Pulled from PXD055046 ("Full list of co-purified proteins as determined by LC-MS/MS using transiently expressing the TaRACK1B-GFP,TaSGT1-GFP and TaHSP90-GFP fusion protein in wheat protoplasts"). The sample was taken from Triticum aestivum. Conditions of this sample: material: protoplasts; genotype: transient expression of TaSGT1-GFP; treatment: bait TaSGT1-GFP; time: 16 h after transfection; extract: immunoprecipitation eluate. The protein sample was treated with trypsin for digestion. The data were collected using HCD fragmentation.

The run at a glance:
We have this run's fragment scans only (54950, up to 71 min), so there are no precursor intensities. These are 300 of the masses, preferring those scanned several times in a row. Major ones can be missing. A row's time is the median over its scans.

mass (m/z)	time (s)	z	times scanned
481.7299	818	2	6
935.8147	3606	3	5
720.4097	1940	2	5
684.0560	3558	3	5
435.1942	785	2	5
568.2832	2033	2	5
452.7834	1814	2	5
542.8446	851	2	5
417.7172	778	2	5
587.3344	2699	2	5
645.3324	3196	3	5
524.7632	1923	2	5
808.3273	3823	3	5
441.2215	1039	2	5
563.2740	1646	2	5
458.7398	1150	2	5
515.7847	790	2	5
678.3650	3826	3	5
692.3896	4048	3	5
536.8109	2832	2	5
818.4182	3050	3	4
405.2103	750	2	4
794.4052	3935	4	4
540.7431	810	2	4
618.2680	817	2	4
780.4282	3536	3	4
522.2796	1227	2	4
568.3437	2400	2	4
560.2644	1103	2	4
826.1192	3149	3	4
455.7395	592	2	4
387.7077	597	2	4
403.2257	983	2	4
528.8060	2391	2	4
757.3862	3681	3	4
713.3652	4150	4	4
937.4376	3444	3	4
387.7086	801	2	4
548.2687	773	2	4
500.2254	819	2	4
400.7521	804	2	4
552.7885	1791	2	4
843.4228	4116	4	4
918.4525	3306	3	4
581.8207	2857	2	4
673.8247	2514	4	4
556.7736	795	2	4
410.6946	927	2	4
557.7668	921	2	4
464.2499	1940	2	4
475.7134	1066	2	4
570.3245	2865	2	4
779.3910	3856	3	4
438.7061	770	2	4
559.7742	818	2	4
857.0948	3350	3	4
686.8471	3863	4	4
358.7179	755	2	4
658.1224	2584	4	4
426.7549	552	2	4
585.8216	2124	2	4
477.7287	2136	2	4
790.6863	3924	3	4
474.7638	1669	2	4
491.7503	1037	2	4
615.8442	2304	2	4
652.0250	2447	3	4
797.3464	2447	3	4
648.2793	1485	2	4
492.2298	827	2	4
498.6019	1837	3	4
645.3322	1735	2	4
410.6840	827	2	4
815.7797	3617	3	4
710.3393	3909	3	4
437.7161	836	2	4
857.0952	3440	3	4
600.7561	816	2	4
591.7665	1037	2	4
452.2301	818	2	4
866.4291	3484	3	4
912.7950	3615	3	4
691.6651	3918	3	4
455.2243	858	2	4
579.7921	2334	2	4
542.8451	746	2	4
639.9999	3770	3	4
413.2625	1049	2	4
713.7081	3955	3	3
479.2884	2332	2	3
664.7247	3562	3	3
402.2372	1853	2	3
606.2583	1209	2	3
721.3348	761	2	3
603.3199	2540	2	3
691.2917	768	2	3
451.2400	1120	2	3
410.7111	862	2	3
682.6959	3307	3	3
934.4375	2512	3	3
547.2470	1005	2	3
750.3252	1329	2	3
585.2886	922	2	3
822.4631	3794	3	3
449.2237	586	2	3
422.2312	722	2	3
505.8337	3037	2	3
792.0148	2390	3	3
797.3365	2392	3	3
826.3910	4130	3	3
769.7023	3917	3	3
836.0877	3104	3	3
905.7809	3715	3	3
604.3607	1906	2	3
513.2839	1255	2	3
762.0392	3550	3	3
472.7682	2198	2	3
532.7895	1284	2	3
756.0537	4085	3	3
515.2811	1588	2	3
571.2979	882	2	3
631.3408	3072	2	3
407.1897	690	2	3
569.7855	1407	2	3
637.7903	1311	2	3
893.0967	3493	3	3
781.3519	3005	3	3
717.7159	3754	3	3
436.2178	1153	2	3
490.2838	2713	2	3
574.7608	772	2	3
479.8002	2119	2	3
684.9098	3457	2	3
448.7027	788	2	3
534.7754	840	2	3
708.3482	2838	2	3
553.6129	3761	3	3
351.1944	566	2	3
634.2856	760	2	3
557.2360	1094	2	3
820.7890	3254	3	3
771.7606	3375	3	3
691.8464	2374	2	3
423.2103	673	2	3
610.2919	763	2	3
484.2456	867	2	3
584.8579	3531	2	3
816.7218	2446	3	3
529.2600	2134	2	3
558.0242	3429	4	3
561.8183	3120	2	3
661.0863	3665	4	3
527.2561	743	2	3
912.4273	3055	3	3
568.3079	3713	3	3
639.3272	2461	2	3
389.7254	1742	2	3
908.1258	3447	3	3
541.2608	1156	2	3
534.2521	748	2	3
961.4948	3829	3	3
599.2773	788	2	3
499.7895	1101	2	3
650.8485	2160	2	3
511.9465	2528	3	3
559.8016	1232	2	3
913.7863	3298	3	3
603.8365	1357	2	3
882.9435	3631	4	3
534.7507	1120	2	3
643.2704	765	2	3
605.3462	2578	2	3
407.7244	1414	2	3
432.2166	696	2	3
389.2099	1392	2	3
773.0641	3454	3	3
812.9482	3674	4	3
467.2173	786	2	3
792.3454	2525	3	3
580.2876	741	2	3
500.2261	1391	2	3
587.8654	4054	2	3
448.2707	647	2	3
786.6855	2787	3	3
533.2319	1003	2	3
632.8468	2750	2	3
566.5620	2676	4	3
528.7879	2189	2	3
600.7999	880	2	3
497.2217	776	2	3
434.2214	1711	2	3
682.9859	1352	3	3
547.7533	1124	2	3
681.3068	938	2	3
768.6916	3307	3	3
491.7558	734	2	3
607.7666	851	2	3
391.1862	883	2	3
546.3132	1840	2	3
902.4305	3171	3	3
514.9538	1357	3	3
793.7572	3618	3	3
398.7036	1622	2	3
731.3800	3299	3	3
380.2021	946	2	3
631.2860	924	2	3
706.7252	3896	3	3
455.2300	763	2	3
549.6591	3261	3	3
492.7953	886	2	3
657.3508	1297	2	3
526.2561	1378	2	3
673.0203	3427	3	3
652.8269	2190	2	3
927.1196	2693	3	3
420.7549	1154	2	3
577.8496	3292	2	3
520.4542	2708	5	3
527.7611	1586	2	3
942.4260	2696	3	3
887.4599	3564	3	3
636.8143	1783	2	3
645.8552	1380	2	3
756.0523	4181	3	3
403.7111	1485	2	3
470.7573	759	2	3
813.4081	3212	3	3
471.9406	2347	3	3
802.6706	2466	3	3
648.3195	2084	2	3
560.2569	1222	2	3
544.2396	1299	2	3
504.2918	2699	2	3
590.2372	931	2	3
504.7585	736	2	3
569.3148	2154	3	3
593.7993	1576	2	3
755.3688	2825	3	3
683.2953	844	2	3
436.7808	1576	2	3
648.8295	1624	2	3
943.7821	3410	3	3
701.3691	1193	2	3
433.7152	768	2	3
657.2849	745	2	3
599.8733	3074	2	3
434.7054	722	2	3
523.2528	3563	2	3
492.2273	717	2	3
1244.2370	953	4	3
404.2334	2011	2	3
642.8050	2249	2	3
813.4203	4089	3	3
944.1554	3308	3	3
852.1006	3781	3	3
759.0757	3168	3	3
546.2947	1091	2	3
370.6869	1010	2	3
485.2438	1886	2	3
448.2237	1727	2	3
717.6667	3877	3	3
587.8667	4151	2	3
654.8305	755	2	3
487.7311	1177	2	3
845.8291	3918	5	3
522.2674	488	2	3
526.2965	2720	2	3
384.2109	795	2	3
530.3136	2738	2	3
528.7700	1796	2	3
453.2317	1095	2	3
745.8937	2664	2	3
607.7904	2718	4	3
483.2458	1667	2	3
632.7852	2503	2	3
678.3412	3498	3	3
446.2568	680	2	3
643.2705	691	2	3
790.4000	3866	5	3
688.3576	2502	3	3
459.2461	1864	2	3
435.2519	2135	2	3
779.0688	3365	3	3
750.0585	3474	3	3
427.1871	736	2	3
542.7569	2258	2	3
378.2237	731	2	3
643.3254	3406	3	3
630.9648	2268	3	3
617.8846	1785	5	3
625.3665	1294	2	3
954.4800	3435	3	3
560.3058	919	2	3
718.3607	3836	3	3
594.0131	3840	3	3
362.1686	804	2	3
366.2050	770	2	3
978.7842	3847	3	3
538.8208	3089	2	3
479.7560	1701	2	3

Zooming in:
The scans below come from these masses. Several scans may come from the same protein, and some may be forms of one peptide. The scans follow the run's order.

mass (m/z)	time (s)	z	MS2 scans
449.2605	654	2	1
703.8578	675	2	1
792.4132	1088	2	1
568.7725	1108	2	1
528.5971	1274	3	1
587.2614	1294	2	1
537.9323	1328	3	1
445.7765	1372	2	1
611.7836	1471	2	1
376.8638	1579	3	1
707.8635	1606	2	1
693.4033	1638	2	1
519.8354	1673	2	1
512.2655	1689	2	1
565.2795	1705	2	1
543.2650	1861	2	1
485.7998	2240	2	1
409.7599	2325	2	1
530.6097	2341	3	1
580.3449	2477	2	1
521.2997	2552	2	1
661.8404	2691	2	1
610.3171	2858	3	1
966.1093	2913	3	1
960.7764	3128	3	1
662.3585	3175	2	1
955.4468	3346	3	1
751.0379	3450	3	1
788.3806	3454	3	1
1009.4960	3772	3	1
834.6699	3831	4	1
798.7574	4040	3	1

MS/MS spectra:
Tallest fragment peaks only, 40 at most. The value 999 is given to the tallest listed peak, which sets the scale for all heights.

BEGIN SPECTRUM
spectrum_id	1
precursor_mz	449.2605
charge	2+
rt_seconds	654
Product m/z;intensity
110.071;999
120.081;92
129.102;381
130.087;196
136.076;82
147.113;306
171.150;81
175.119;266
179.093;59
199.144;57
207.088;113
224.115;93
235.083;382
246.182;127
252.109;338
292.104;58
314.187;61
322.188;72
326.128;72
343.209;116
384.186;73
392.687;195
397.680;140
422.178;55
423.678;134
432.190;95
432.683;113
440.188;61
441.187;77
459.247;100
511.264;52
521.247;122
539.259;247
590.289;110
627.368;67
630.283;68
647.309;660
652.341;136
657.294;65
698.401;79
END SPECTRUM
Peak assignments: 147.11 y1+, 246.18 y2+, 252.11 b2+, 440.19 b4+, 539.26 b5+, 652.34 b6+, 129.10 y1-H2O+, 130.09 y1-NH3+, 235.08 b2-NH3+, 422.18 b4-H2O+, 521.25 b5-H2O+, 224.12 a2+, 511.26 a5+, 110.07 imm H
Peptide candidates: {"HNSTVIVK": "99%"}
From: KOW domain-containing protein (CFC21_104658, A0A9R1MAB1)

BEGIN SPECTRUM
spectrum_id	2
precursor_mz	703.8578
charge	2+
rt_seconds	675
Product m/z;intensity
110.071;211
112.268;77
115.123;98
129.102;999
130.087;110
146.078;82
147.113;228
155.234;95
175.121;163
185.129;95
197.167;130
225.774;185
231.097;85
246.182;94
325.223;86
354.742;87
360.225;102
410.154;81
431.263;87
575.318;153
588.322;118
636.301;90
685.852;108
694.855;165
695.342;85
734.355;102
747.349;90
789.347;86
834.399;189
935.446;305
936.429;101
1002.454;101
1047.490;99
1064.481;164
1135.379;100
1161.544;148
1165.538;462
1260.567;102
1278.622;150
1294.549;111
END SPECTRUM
Peak assignments: 147.11 y1+, 246.18 y2+, 360.23 y3+, 431.26 y4+, 575.32 y6+, 834.40 y9+, 935.45 y10+, 1064.48 y11+, 1165.54 y12+, 1278.62 y13+, 1047.49 b11+, 1161.54 b12+, 129.10 y1-H2O+, 130.09 y1-NH3+, 325.22 b3-H2O+, 694.86 p-H2O++, 695.34 p-NH3++, 231.10 int(TE)
Peptide candidates: {"KLTETSGDSGANVK": "99%"}
From: V-type proton ATPase subunit G (CAMPLR22A2D_LOCUS4361, A0A9R1JHY9)

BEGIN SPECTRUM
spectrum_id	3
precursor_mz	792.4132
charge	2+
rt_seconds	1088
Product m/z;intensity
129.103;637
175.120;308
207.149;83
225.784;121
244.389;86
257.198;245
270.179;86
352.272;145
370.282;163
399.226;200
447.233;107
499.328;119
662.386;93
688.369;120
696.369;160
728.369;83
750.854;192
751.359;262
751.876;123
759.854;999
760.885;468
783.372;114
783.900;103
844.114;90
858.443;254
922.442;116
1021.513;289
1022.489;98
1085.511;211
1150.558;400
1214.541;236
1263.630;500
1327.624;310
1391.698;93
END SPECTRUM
Peak assignments: 175.12 y1+, 447.23 y4+, 688.37 y6+, 922.44 y8+, 1085.51 y9+, 1214.54 y10+, 1327.62 y11+, 728.37 y12++, 257.20 b2+, 370.28 b3+, 499.33 b4+, 662.39 b5+, 858.44 y8-CH4SO+, 1021.51 y9-CH4SO+, 1150.56 y10-CH4SO+, 1263.63 y11-CH4SO+, 696.37 y12-CH4SO++, 352.27 b3-H2O+, 1391.70 b12-H2O+, 783.90 p-NH3++
Peptide candidates: {"KKIEYSM(+15.99)QLNASR": "99%"}
From: Vacuolar ATP synthase subunit E (LOC123070264, A0A3B6FRW4)

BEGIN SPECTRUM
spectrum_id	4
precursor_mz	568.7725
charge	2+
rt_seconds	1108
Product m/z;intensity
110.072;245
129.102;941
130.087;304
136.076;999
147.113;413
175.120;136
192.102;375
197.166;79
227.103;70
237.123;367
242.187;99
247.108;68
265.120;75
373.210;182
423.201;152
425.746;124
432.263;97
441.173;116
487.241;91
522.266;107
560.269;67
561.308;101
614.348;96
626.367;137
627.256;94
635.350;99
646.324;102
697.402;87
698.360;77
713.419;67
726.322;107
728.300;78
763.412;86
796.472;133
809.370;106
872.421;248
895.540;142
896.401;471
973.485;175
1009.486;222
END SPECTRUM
Peak assignments: 147.11 y1+, 432.26 y3+, 561.31 y4+, 698.36 y5+, 872.42 y7+, 973.49 y8+, 487.24 y8++, 265.12 b2+, 129.10 y1-H2O+, 130.09 y1-NH3+, 247.11 b2-H2O+, 237.12 a2+, 560.27 p-NH3++, 441.17 int(SSHE), 110.07 imm H, 136.08 imm Y
Peptide candidates: {"YTSSHEWVK": "99%"}
From: Glycine cleavage system H protein (LOC543355, A0A3B6NSE8)

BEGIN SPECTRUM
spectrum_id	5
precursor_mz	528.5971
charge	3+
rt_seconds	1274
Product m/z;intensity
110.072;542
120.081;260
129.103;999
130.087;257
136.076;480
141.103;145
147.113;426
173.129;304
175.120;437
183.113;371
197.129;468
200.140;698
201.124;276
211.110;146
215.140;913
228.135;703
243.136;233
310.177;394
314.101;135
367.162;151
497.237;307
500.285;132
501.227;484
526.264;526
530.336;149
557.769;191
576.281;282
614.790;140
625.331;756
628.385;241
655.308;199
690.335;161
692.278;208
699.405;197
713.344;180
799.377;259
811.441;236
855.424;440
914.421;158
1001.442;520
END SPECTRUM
Peak assignments: 147.11 y1+, 310.18 y2+, 576.28 y4+, 713.34 y5+, 914.42 y7+, 1001.44 y8+, 501.23 y8++, 557.77 y9++, 614.79 y10++, 243.14 b2+, 129.10 y1-H2O+, 130.09 y1-NH3+, 211.11 y3-H2O++, 215.14 a2+, 110.07 imm H, 136.08 imm Y
Peptide candidates: {"ELLNISSNHHEYK": "99%"}
From: Vacuolar ATP synthase subunit E (LOC123070264, A0A3B6FRW4)

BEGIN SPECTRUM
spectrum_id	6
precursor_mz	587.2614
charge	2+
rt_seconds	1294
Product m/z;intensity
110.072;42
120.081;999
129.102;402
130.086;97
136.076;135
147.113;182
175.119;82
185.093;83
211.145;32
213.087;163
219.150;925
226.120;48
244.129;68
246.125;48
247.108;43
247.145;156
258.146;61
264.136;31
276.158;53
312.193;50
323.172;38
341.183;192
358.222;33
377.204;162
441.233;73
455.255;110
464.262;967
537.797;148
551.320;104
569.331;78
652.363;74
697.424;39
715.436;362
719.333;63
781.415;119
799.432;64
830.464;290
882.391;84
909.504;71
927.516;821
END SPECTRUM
Peak assignments: none
Peptide candidates: no peptide assigned

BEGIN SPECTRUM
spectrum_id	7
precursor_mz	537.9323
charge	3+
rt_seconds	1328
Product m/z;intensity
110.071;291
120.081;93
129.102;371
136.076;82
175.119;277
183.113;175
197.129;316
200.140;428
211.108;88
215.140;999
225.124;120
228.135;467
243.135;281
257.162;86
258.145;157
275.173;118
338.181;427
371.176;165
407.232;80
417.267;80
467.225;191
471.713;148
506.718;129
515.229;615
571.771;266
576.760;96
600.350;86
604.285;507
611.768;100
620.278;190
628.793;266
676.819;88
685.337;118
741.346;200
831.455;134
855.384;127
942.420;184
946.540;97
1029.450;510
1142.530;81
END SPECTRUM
Peak assignments: 175.12 y1+, 338.18 y2+, 467.23 y3+, 604.29 y4+, 741.35 y5+, 371.18 y5++, 855.38 y6+, 942.42 y7+, 471.71 y7++, 1029.45 y8+, 515.23 y8++, 1142.53 y9+, 571.77 y9++, 628.79 y10++, 685.34 y11++, 243.14 b2+, 506.72 y8-NH3++, 620.28 y10-NH3++, 676.82 y11-NH3++, 225.12 b2-H2O+, 215.14 a2+, 200.14 int(LN-CO), 228.14 int(LN), 110.07 imm H, 136.08 imm Y
Peptide candidates: {"ELLNISSNHHEYR": "99%"}
From: a variant or close relative of Vacuolar ATP synthase subunit E (LOC123070264, A0A3B6FRW4)

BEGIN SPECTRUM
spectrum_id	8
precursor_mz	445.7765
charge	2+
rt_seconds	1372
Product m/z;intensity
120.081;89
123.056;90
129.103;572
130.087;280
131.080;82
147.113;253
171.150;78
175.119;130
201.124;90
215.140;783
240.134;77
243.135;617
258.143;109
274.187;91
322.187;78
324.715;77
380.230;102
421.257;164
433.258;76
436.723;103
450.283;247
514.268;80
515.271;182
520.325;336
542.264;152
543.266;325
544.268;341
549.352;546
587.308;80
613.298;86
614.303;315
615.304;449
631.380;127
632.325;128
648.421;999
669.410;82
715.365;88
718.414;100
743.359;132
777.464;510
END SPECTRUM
Peak assignments: 147.11 y1+, 450.28 y3+, 549.35 y4+, 648.42 y5+, 324.72 y5++, 777.46 y6+, 243.14 b2+, 129.10 y1-H2O+, 130.09 y1-NH3+, 433.26 y3-NH3+, 380.23 y6-H2O++, 215.14 a2+, 120.08 imm F
Peptide candidates: {"LEVVFRK": "98%"}
From: Vacuolar ATP synthase subunit E (LOC123070264, A0A3B6FRW4)

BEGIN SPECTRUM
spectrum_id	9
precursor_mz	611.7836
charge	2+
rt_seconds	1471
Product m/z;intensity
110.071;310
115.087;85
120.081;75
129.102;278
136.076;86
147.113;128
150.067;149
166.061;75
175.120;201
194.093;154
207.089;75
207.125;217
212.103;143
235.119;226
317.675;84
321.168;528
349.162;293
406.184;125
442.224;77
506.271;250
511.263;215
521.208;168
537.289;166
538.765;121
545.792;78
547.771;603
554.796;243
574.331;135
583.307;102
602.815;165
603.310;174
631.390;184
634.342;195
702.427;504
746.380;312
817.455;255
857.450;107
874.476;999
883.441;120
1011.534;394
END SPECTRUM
Peak assignments: 147.11 y1+, 129.10 y1-H2O+, 857.45 y8-H2O+
Peptide candidates: {"MDTDEVVQASK": "60%"}
From: Heat shock protein 70 (A0A3B6HSB4), if the peptide is right

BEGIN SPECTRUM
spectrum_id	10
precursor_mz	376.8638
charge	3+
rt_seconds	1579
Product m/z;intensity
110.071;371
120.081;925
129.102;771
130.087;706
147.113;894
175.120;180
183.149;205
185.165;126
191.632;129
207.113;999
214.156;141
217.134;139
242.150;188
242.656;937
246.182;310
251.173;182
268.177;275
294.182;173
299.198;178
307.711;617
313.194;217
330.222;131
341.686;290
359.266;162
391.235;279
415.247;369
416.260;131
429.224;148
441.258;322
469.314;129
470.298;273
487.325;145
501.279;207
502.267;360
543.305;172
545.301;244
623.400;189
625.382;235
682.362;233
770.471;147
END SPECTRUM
Peak assignments: 175.12 y1+, 416.26 y3+, 545.30 y4+, 682.36 y5+, 341.69 y5++, 110.07 imm H, 120.08 imm F
Peptide candidates: {"LDAFHEQLR": "98%"}
From: isoleucine--tRNA ligase (LOC123155529, A0A3B6SU33)

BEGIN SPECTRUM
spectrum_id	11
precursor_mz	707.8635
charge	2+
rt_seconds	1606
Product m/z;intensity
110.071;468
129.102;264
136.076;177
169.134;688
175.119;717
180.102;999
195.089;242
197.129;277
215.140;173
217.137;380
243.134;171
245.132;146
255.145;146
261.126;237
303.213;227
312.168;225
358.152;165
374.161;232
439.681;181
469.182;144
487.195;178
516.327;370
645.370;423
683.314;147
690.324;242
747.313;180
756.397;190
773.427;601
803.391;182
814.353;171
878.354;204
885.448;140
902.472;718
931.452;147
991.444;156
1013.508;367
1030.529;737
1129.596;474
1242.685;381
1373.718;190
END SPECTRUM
Peak assignments: 803.39 y9+, 931.45 y10+, 243.13 b2+, 129.10 y1-H2O+, 215.14 a2+
Peptide candidates: {"ELIQQADAGEGGVK": "60%", "GDLAFFM(+15.99)SRAKR": "10%"}
Different peptides fit this precursor.
From: isopentenyl-diphosphate Delta-isomerase (CAMPLR22A2D_LOCUS2048, A0A7H4LFQ1), if the peptide is right
Probably co-isolated: LMEYGHM(+15.99)LVQEQENVKR/3 at m/z 707.35, with 175.12 y1+, 245.13 b2+, 303.21 y2+, 516.33 y4+, 645.37 y5+, 773.43 y6+, 878.35 b7+, 902.47 y7+, 991.44 b8+, 1030.53 y8+, 1129.60 y9+, 1242.69 y10+

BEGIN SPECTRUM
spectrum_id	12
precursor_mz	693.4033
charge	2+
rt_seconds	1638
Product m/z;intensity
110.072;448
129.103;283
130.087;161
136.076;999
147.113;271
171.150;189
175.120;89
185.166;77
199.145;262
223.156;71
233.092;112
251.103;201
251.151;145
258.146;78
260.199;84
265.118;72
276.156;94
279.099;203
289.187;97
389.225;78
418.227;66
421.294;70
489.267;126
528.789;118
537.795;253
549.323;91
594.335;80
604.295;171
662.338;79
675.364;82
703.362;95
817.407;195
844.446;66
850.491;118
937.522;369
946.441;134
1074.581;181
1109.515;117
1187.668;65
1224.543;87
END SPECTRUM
Peak assignments: 147.11 y1+, 260.20 y2+, 549.32 y5+, 850.49 y8+, 937.52 y9+, 1074.58 y10+, 537.80 y10++, 1187.67 y11+, 594.34 y11++, 199.15 b2+, 129.10 y1-H2O+, 130.09 y1-NH3+, 528.79 y10-H2O++, 171.15 a2+, 223.16 int(LH-CO), 251.15 int(LH), 110.07 imm H
Peptide candidates: {"VVLHSTSLSTTLK": "99%"}
From: glucose-6-phosphate 1-epimerase (LOC123111728, A0A3B6LJM8)
Probably co-isolated: YDYENVDAEAAK/2 at m/z 694.30, with 279.10 b2+, 289.19 y3+, 418.23 y4+, 489.27 y5+, 604.30 y6+, 703.36 y7+, 817.41 y8+, 1109.52 y10+, 1224.54 y11+

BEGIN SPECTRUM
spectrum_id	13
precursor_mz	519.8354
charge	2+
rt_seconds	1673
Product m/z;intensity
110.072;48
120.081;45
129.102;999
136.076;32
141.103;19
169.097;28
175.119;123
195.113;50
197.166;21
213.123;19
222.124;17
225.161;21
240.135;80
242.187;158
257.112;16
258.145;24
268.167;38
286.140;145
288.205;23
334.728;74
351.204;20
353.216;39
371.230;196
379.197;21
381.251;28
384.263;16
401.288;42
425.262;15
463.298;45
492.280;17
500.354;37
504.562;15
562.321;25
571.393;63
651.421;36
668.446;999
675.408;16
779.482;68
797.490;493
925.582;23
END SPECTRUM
Peak assignments: 175.12 y1+, 288.21 y2+, 401.29 y3+, 500.35 y4+, 571.39 y5+, 668.45 y6+, 334.73 y6++, 797.49 y7+, 925.58 y8+, 463.30 y8++, 242.19 b2+, 371.23 b3+, 384.26 y3-NH3+, 651.42 y6-NH3+, 779.48 y7-H2O+, 225.16 b2-NH3+, 353.22 b3-H2O+, 141.10 int(PA-CO), 169.10 int(PA), 240.14 int(KE-H2O), 258.15 int(KE), 268.17 int(PAV), 381.25 int(PAVL)
Peptide candidates: {"LKEPAVLLR": "99%"}
From: Vacuolar ATP synthase subunit E (LOC123070264, A0A3B6FRW4)

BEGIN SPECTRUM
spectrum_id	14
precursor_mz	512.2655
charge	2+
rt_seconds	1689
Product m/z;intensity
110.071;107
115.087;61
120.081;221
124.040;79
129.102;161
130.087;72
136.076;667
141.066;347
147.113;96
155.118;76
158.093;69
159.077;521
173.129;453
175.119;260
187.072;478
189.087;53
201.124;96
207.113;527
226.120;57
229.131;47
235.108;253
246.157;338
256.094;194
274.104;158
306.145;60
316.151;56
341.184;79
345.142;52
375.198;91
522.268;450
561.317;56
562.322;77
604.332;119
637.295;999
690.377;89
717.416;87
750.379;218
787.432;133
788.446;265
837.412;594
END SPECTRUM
Peak assignments: none
Peptide candidates: no peptide assigned

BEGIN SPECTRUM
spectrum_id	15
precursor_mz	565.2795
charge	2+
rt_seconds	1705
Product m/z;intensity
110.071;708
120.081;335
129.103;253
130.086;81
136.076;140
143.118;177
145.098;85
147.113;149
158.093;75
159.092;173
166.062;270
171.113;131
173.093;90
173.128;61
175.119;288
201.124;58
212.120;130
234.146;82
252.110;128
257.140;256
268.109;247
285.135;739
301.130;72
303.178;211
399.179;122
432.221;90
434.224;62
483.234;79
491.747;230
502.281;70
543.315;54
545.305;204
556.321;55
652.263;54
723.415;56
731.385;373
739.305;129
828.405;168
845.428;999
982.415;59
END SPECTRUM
Peak assignments: 175.12 y1+, 303.18 y3+, 432.22 y4+, 545.31 y5+, 731.39 y6+, 845.43 y7+, 491.75 y8++, 285.14 b2+, 399.18 b3+, 158.09 y1-NH3+, 828.41 y7-NH3+, 483.23 y8-NH3++, 257.14 a2+, 252.11 int(HN), 301.13 int(NW), 110.07 imm H, 120.08 imm F, 159.09 imm W
Peptide candidates: {"FHNWLEGAR": "99%"}
From: isoleucine--tRNA ligase (LOC123155529, A0A3B6SU33)

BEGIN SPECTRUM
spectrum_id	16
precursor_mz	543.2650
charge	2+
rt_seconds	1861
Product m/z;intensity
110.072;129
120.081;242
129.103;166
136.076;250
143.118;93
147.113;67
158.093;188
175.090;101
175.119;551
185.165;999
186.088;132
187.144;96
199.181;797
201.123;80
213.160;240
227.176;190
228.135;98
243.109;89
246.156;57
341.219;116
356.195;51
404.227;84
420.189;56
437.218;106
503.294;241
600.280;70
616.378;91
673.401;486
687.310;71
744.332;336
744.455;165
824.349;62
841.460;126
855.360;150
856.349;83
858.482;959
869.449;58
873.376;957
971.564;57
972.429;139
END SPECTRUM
Peak assignments: 175.12 y1+, 437.22 y3+, 600.28 y4+, 687.31 y5+, 744.33 y6+, 873.38 y7+, 213.16 b2+, 158.09 y1-NH3+, 420.19 y3-NH3+, 855.36 y7-H2O+, 856.35 y7-NH3+, 185.17 a2+, 120.08 imm F, 136.08 imm Y
Peptide candidates: {"LVEGSYFDR": "99%"}
From: Ubiquitin carboxyl-terminal hydrolase (CFC21_088705, A0A9R1IL37)

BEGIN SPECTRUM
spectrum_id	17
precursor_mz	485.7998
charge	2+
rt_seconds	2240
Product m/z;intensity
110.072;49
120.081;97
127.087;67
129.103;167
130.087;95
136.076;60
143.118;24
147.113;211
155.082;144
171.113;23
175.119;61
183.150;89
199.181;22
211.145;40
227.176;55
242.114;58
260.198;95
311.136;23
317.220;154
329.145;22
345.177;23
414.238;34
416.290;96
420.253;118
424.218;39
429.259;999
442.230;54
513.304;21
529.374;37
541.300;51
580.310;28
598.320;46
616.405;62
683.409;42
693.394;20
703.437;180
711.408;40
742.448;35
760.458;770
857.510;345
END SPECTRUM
Peak assignments: 147.11 y1+, 260.20 y2+, 317.22 y3+, 416.29 y4+, 529.37 y5+, 616.41 y6+, 703.44 y7+, 760.46 y8+, 857.51 y9+, 429.26 y9++, 211.15 b2+, 442.23 b5+, 711.41 b8+, 129.10 y1-H2O+, 130.09 y1-NH3+, 742.45 y8-H2O+, 420.25 y9-H2O++, 424.22 b5-H2O+, 693.39 b8-H2O+, 183.15 a2+, 414.24 a5+, 683.41 a8+, 127.09 int(PG-CO), 143.12 int(GL-CO), 155.08 int(PG), 171.11 int(GL), 242.11 int(PGS), 329.15 int(PGSS), 345.18 int(GSSL), 541.30 int(PGSSLV)
Peptide candidates: {"IPGSSLVGLK": "99%"}
From: isoleucine--tRNA ligase (LOC123155529, A0A3B6SU33)

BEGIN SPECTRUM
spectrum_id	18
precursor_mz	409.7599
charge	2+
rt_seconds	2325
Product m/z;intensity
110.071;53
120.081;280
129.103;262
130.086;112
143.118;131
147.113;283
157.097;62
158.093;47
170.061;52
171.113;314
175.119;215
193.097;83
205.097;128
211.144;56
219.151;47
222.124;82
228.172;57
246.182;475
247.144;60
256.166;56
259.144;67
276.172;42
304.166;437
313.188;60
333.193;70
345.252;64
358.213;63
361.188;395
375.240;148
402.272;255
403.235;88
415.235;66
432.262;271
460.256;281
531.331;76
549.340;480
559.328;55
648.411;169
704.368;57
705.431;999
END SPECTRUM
Peak assignments: 147.11 y1+, 246.18 y2+, 345.25 y3+, 402.27 y4+, 549.34 y5+, 648.41 y6+, 705.43 y7+, 171.11 b2+, 129.10 y1-H2O+, 130.09 y1-NH3+, 228.17 y2-H2O+, 143.12 a2+, 157.10 int(GV), 205.10 int(FG), 219.15 int(VF-CO), 247.14 int(VF), 256.17 int(GVV), 304.17 int(GVF), 361.19 int(GVFG), 403.24 int(VFGV), 120.08 imm F
Peptide candidates: {"IGVFGVVK": "99%"}
From: isoleucine--tRNA ligase (LOC123155529, A0A3B6SU33)

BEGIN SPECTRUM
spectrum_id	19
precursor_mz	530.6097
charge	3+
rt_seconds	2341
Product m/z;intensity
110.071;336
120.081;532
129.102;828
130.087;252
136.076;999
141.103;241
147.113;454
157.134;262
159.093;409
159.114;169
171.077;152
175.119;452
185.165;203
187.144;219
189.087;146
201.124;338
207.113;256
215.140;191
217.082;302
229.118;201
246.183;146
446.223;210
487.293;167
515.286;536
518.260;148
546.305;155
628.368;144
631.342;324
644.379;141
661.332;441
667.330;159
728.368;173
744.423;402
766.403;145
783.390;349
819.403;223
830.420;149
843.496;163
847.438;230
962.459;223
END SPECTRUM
Peak assignments: 147.11 y1+, 246.18 y2+, 546.31 y4+, 661.33 y5+, 847.44 y7+, 962.46 y8+, 515.29 b5+, 628.37 b6+, 830.42 b8+, 129.10 y1-H2O+, 130.09 y1-NH3+, 487.29 a5+, 159.09 imm W
Peptide candidates: {"KTGEVIDSVDNWVK": "99%"}
From: KOW domain-containing protein (CFC21_104658, A0A9R1MAB1)

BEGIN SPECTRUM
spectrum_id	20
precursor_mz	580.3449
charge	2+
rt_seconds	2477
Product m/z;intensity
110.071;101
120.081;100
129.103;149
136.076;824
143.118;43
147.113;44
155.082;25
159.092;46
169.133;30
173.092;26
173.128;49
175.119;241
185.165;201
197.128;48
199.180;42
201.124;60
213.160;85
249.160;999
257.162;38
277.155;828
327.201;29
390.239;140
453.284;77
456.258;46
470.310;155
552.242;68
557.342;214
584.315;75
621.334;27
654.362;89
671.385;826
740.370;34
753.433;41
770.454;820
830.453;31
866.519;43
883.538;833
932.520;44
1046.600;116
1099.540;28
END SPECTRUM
Peak assignments: 175.12 y1+, 470.31 y4+, 557.34 y5+, 671.39 y6+, 770.45 y7+, 883.54 y8+, 1046.60 y9+, 277.16 b2+, 390.24 b3+, 257.16 y2-NH3+, 453.28 y4-NH3+, 654.36 y6-NH3+, 753.43 y7-NH3+, 866.52 y8-NH3+, 249.16 a2+, 169.13 int(PV-CO), 185.17 int(LV-CO), 197.13 int(PV), 213.16 int(LV), 327.20 int(LVN), 136.08 imm Y
Peptide candidates: {"LYLVNSPVVR": "99%"}
From: isoleucine--tRNA ligase (LOC123155529, A0A3B6SU33)

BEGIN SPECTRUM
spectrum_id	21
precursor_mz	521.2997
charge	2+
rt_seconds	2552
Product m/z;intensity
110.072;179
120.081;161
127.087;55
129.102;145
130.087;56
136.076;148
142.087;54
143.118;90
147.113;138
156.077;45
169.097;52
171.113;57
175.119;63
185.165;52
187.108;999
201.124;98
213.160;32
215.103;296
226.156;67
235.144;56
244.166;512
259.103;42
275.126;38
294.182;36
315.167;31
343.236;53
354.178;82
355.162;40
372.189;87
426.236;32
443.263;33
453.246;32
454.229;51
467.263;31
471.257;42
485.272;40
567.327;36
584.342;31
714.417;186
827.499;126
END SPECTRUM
Peak assignments: 147.11 y1+, 244.17 y2+, 343.24 y3+, 714.42 y7+, 827.50 y8+, 215.10 b2+, 129.10 y1-H2O+, 130.09 y1-NH3+, 226.16 y2-H2O+, 187.11 a2+, 143.12 int(LG-CO), 171.11 int(LG), 185.17 int(VL-CO), 201.12 int(SL), 213.16 int(VL), 259.10 int(GNS), 315.17 int(NSL), 372.19 int(LGNS)
Peptide candidates: {"DVLGNSLVPK": "99%"}
From: isoleucine--tRNA ligase (LOC123155529, A0A3B6SU33)

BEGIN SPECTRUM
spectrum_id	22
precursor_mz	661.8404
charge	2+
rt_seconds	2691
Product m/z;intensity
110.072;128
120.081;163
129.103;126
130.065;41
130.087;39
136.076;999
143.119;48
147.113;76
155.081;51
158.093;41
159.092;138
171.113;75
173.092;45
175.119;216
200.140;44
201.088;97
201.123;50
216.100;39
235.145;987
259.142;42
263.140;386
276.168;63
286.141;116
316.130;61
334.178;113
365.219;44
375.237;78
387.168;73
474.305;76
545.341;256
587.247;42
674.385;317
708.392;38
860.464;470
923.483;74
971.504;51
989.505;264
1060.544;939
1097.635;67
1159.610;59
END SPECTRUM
Peak assignments: 175.12 y1+, 276.17 y2+, 375.24 y3+, 474.31 y4+, 545.34 y5+, 674.39 y6+, 860.46 y7+, 989.51 y8+, 1060.54 y9+, 1159.61 y10+, 263.14 b2+, 334.18 b3+, 158.09 y1-NH3+, 259.14 y2-NH3+, 971.50 y8-H2O+, 235.15 a2+, 143.12 int(VA-CO), 171.11 int(VA), 173.09 int(AE-CO), 201.09 int(AE), 201.12 int(VT), 316.13 int(EW), 387.17 int(AEW), 136.08 imm Y, 159.09 imm W
Peptide candidates: {"YVAEWEAVVTR": "99%"}
From: isoleucine--tRNA ligase (LOC123155529, A0A3B6SU33)

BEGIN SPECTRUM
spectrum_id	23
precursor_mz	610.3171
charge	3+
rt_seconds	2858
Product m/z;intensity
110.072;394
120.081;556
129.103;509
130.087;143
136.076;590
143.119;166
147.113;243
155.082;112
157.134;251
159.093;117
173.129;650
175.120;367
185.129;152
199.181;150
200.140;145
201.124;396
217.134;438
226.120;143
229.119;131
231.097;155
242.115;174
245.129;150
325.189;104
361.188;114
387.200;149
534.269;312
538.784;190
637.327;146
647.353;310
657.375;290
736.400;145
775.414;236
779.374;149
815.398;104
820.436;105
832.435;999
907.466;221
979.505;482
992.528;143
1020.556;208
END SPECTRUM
Peak assignments: none
Peptide candidates: not identified

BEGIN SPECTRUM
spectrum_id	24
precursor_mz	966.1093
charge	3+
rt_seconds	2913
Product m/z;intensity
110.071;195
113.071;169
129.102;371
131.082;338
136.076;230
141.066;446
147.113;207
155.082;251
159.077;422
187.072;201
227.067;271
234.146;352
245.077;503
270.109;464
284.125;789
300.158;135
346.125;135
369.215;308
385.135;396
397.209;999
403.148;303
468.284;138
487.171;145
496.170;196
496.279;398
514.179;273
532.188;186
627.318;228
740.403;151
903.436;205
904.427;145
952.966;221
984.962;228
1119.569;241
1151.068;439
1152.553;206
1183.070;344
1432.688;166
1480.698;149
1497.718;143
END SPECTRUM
Peak assignments: 147.11 y1+, 234.15 y2+, 397.21 y3+, 1480.70 y13+, 984.96 y17++, 1183.07 y21++, 159.08 b2+, 403.15 b4+, 532.19 b5+, 129.10 y1-H2O+, 952.97 y17-CH4SO++, 1151.07 y21-CH4SO++, 141.07 b2-H2O+, 270.11 b3-H2O+, 385.14 b4-H2O+, 514.18 b5-H2O+, 131.08 a2+, 155.08 int(PG), 187.07 int(GE), 227.07 int(ED-H2O), 245.08 int(ED), 284.13 int(EPG), 300.16 int(GEI), 346.13 int(TED), 496.28 int(PGEIV), 110.07 imm H, 136.08 imm Y
Peptide candidates: {"GTEDEPGEIVM(+15.99)IEGPIHSSNM(+15.99)MLYSK": "50%", "GTEDEPGEIVM(+15.99)IEGPIHSSNMM(+15.99)LYSK": "40%"}
These differ only in where the modification sits.
From: KOW domain-containing protein (CFC21_104658, A0A9R1MAB1)

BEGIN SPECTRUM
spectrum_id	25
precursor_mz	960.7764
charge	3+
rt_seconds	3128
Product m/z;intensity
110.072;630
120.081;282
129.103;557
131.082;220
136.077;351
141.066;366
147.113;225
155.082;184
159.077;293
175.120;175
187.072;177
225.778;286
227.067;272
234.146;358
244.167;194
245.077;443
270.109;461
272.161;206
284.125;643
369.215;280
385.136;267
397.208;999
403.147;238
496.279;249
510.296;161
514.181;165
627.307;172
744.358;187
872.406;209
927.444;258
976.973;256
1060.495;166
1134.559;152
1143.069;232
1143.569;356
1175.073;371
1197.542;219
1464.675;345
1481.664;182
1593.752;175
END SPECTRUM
Peak assignments: 147.11 y1+, 234.15 y2+, 397.21 y3+, 510.30 y4+, 1060.50 y9+, 1197.54 y10+, 1593.75 y14+, 927.44 y16++, 976.97 y17++, 1175.07 y21++, 159.08 b2+, 403.15 b4+, 129.10 y1-H2O+, 1143.07 y21-CH4SO++, 141.07 b2-H2O+, 270.11 b3-H2O+, 385.14 b4-H2O+, 514.18 b5-H2O+, 131.08 a2+, 155.08 int(PG), 187.07 int(GE), 227.07 int(ED-H2O), 245.08 int(ED), 284.13 int(EPG), 496.28 int(PGEIV), 110.07 imm H, 136.08 imm Y, 1143.57 y21-CH4SO++ isotope
Peptide candidates: {"GTEDEPGEIVM(+15.99)IEGPIHSSNMMLYSK": "99%"}
From: KOW domain-containing protein (CFC21_104658, A0A9R1MAB1)

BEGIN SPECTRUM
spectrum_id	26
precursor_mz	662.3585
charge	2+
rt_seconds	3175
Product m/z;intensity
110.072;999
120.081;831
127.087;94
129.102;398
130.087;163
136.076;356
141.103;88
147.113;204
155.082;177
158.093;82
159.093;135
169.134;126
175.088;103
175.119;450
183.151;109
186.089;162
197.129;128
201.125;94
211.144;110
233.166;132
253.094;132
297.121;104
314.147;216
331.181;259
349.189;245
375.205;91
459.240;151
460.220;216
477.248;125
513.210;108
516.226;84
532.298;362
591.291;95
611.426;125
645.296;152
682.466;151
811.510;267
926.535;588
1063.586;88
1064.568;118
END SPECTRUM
Peak assignments: 175.12 y1+, 611.43 y5+, 682.47 y6+, 811.51 y7+, 926.54 y8+, 1063.59 y9+, 532.30 y9++, 513.21 b4+, 158.09 y1-NH3+, 183.15 int(PL-CO), 211.14 int(PL), 253.09 int(HD), 110.07 imm H, 120.08 imm F
Peptide candidates: {"(+42.01)-AFHDEAPLLLR": "99%"}
From: PLATZ transcription factor family protein (CFC21_031586, A0A9R1EY87)

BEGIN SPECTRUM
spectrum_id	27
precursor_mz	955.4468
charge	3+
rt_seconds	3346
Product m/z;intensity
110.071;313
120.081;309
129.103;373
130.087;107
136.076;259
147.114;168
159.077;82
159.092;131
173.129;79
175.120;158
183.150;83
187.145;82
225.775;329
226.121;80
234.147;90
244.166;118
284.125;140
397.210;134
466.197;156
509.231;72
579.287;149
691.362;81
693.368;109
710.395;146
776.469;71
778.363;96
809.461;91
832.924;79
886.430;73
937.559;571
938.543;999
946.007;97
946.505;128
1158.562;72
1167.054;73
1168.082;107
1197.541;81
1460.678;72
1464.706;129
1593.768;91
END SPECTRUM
Relative to scan 25, the neutral mass is about 15.99 Da lighter. Shared peaks include that scan's b2+, y1+, y2+, y3+ and y10+.
Peak assignments: 147.11 y1+, 234.15 y2+, 397.21 y3+, 886.43 y7+, 1197.54 y10+, 1464.71 y13+, 159.08 b2+, 129.10 y1-H2O+, 130.09 y1-NH3+, 1158.56 y21-NH3++, 284.13 int(EPG), 110.07 imm H, 136.08 imm Y
Peptide candidates: {"GTEDEPGEIVMIEGPIHSSNMMLYSK": "90%"}
From: KOW domain-containing protein (CFC21_104658, A0A9R1MAB1)

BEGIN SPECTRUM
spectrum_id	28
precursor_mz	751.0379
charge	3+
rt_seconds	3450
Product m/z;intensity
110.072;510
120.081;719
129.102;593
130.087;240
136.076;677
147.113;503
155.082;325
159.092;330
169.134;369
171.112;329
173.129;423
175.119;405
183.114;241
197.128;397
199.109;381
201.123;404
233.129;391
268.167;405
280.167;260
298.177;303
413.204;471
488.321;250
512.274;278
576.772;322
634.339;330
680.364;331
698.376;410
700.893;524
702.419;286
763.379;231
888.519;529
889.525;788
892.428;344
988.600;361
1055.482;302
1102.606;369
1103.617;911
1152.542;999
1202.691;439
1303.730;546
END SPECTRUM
Peak assignments: 147.11 y1+, 634.34 y5+, 763.38 y6+, 892.43 y7+, 1055.48 y8+, 1152.54 y9+, 576.77 y9++, 201.12 b2+, 698.38 b7+, 129.10 y1-H2O+, 130.09 y1-NH3+, 183.11 b2-H2O+, 413.20 b4-H2O+, 680.36 b7-H2O+, 173.13 a2+, 268.17 int(PGL), 136.08 imm Y, 159.09 imm W
Peptide candidates: {"LSETPGLINSSPYEEGWMIK": "90%"}
From: Glycine cleavage system H protein (LOC543355, A0A3B6NSE8)
Probably co-isolated: VPTVDVSVVDLTVR/2 at m/z 749.92, with 175.12 y1+, 197.13 b2+, 298.18 b3+, 488.32 y4+, 512.27 b5+, 702.42 y6+, 888.52 y8+, 1102.61 y10+

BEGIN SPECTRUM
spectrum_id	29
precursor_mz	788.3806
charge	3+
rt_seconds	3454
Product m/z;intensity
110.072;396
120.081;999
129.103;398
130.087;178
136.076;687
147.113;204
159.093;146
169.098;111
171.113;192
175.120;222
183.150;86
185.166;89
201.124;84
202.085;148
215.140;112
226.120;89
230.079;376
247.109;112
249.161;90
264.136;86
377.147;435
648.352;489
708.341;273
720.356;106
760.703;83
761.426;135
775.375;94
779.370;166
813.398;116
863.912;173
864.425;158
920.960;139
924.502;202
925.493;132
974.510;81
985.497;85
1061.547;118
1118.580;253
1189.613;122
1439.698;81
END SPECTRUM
Peak assignments: 175.12 y1+, 648.35 y6+, 761.43 y7+, 924.50 y8+, 1061.55 y9+, 1118.58 y10+, 1189.61 y11+, 1439.70 y13+, 720.36 y13++, 813.40 y15++, 863.91 y16++, 230.08 b2+, 377.15 b3+, 202.09 a2+, 169.10 int(PA), 215.14 int(IT), 110.07 imm H, 120.08 imm F, 136.08 imm Y
Peptide candidates: {"NDFFITGESYAGHYIPAFASR": "90%"}
From: Carboxypeptidase (CFC21_016883, A0A9R1E114)

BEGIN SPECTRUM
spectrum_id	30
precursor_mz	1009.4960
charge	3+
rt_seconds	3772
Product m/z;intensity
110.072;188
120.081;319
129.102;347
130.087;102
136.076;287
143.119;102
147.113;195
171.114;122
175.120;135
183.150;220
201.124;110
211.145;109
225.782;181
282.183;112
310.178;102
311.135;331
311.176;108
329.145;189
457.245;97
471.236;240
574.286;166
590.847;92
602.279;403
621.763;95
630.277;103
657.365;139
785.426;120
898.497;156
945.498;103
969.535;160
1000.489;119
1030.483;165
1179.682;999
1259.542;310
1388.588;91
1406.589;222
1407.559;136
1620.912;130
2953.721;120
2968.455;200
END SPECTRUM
Peak assignments: 147.11 y1+, 310.18 y2+, 457.25 y3+, 657.37 y5+, 785.43 y6+, 898.50 y7+, 969.54 y8+, 1179.68 y10+, 1620.91 y15+, 171.11 b2+, 471.24 b4+, 602.28 b5+, 1030.48 b9+, 1259.54 b11+, 630.28 b11++, 1406.59 b12+, 129.10 y1-H2O+, 130.09 y1-NH3+, 621.76 b11-NH3++, 1388.59 b12-H2O+, 143.12 a2+, 574.29 a5+, 183.15 int(IP-CO), 201.12 int(SI), 211.15 int(IP), 282.18 int(PLA), 329.15 int(PSGS), 110.07 imm H, 120.08 imm F, 136.08 imm Y
Peptide candidates: {"AVYHMPTTENDM(+15.99)PSGSIPLALQSLFYK": "99%"}

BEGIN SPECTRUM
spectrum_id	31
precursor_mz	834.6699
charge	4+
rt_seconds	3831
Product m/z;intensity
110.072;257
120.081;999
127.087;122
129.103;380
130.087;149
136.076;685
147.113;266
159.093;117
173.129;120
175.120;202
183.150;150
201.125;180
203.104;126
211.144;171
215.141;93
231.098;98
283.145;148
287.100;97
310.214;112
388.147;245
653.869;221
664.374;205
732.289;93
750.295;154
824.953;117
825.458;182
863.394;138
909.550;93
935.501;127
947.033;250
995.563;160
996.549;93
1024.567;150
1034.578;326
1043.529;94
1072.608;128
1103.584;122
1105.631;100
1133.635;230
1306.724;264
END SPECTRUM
Peak assignments: 147.11 y1+, 909.55 y9+, 1072.61 y10+, 1306.72 y12+, 653.87 y12++, 824.95 y16++, 947.03 y18++, 995.56 y19++, 231.10 b2+, 750.30 b7+, 863.39 b8+, 129.10 y1-H2O+, 130.09 y1-NH3+, 201.13 y4-NH3++, 732.29 b7-H2O+, 203.10 a2+, 183.15 int(LP-CO), 211.14 int(LP), 215.14 int(TI), 110.07 imm H, 120.08 imm F, 136.08 imm Y, 825.46 y16++ isotope
Peptide candidates: {"TEGGEEFIFYDGPPFATGLPHYGHILAGTIK as its M+1 isotope": "90%"}
From: isoleucine--tRNA ligase (LOC123155529, A0A3B6SU33)

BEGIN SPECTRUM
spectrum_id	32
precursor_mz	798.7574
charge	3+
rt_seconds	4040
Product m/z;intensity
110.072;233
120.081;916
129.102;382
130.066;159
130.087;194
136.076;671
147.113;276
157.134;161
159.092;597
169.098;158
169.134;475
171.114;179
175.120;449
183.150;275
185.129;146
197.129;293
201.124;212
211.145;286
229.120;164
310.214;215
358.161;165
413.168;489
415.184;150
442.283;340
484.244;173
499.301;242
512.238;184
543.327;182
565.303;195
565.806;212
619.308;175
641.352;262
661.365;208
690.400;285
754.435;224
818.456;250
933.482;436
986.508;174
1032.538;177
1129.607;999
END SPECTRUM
Peak assignments: 175.12 y1+, 442.28 y4+, 543.33 y5+, 690.40 y6+, 818.46 y7+, 933.48 y8+, 1032.54 y9+, 1129.61 y10+, 565.30 y10++, 641.35 b6+, 754.44 b7+, 358.16 int(LDE), 413.17 int(PAED), 415.18 int(DELG), 512.24 int(PAEDV), 120.08 imm F, 565.81 y10++ isotope
Peptide candidates: {"LLDELGIPAEDVPVDQFTPLGR": "90%"}
From: isopentenyl-diphosphate Delta-isomerase (CAMPLR22A2D_LOCUS2048, A0A7H4LFQ1)

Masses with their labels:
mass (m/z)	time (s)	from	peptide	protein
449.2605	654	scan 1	HNSTVIVK	KOW domain-containing protein (A0A9R1MAB1)
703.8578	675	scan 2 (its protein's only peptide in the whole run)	KLTETSGDSGANVK	V-type proton ATPase subunit G (A0A9R1JHY9) (rests on one peptide)
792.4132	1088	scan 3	KKIEYSM(+15.99)QLNASR	Vacuolar ATP synthase subunit E (A0A3B6FRW4)
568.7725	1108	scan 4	YTSSHEWVK	Glycine cleavage system H protein (A0A3B6NSE8)
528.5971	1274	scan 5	ELLNISSNHHEYK	Vacuolar ATP synthase subunit E (A0A3B6FRW4)
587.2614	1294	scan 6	unknown	-
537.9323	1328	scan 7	ELLNISSNHHEYR	a variant or close relative of Vacuolar ATP synthase subunit E (A0A3B6FRW4)
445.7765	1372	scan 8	LEVVFRK	Vacuolar ATP synthase subunit E (A0A3B6FRW4)
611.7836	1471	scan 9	MDTDEVVQASK (uncertain)	Heat shock protein 70 (A0A3B6HSB4), if the peptide is right
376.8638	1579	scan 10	LDAFHEQLR	isoleucine--tRNA ligase (A0A3B6SU33)
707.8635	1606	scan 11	ELIQQADAGEGGVK (uncertain)	isopentenyl-diphosphate Delta-isomerase (A0A7H4LFQ1), if the peptide is right
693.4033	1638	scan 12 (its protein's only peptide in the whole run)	VVLHSTSLSTTLK	glucose-6-phosphate 1-epimerase (A0A3B6LJM8) (rests on one peptide)
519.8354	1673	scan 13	LKEPAVLLR	Vacuolar ATP synthase subunit E (A0A3B6FRW4)
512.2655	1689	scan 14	unknown	-
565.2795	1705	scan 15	FHNWLEGAR	isoleucine--tRNA ligase (A0A3B6SU33)
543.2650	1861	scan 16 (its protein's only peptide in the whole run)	LVEGSYFDR	Ubiquitin carboxyl-terminal hydrolase (A0A9R1IL37) (rests on one peptide)
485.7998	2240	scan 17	IPGSSLVGLK	isoleucine--tRNA ligase (A0A3B6SU33)
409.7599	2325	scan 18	IGVFGVVK	isoleucine--tRNA ligase (A0A3B6SU33)
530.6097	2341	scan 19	KTGEVIDSVDNWVK	KOW domain-containing protein (A0A9R1MAB1)
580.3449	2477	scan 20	LYLVNSPVVR	isoleucine--tRNA ligase (A0A3B6SU33)
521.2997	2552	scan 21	DVLGNSLVPK	isoleucine--tRNA ligase (A0A3B6SU33)
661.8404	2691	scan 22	YVAEWEAVVTR	isoleucine--tRNA ligase (A0A3B6SU33)
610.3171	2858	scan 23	unknown	-
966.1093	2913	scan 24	GTEDEPGEIVM(+15.99)IEGPIHSSNM(+15.99)MLYSK (site uncertain)	KOW domain-containing protein (A0A9R1MAB1)
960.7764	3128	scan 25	GTEDEPGEIVM(+15.99)IEGPIHSSNMMLYSK	KOW domain-containing protein (A0A9R1MAB1)
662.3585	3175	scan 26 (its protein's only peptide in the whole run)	(+42.01)-AFHDEAPLLLR	PLATZ transcription factor family protein (A0A9R1EY87) (rests on one peptide)
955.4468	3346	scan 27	GTEDEPGEIVMIEGPIHSSNMMLYSK	KOW domain-containing protein (A0A9R1MAB1)
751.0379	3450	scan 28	LSETPGLINSSPYEEGWMIK	Glycine cleavage system H protein (A0A3B6NSE8)
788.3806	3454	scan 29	NDFFITGESYAGHYIPAFASR	Carboxypeptidase (A0A9R1E114)
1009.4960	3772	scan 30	AVYHMPTTENDM(+15.99)PSGSIPLALQSLFYK	-
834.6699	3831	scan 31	TEGGEEFIFYDGPPFATGLPHYGHILAGTIK as its M+1 isotope	isoleucine--tRNA ligase (A0A3B6SU33)
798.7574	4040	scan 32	LLDELGIPAEDVPVDQFTPLGR	isopentenyl-diphosphate Delta-isomerase (A0A7H4LFQ1)

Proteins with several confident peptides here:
- Scans 1, 19, 24, 25 and 27: 3 peptides of KOW domain-containing protein (CFC21_104658, A0A9R1MAB1). These scans cover residues 100-107, 118-143 and 167-180 of its 191 residues.
- Scans 3, 5, 7, 8 and 13: 5 peptides of Vacuolar ATP synthase subunit E (LOC123070264, A0A3B6FRW4) or of its close relatives.
- Scans 4 and 28: 2 peptides of Glycine cleavage system H protein (LOC543355, A0A3B6NSE8). These scans cover residues 43-51 and 117-136 of its 164 residues.
- Scans 10, 15, 17, 18, 20, 21, 22 and 31: 8 peptides of isoleucine--tRNA ligase (LOC123155529, A0A3B6SU33). These scans cover residues 26-34, 36-66, 128-138, 305-314, 469-477, 651-660, 669-676 and 1057-1066 of its 1172 residues.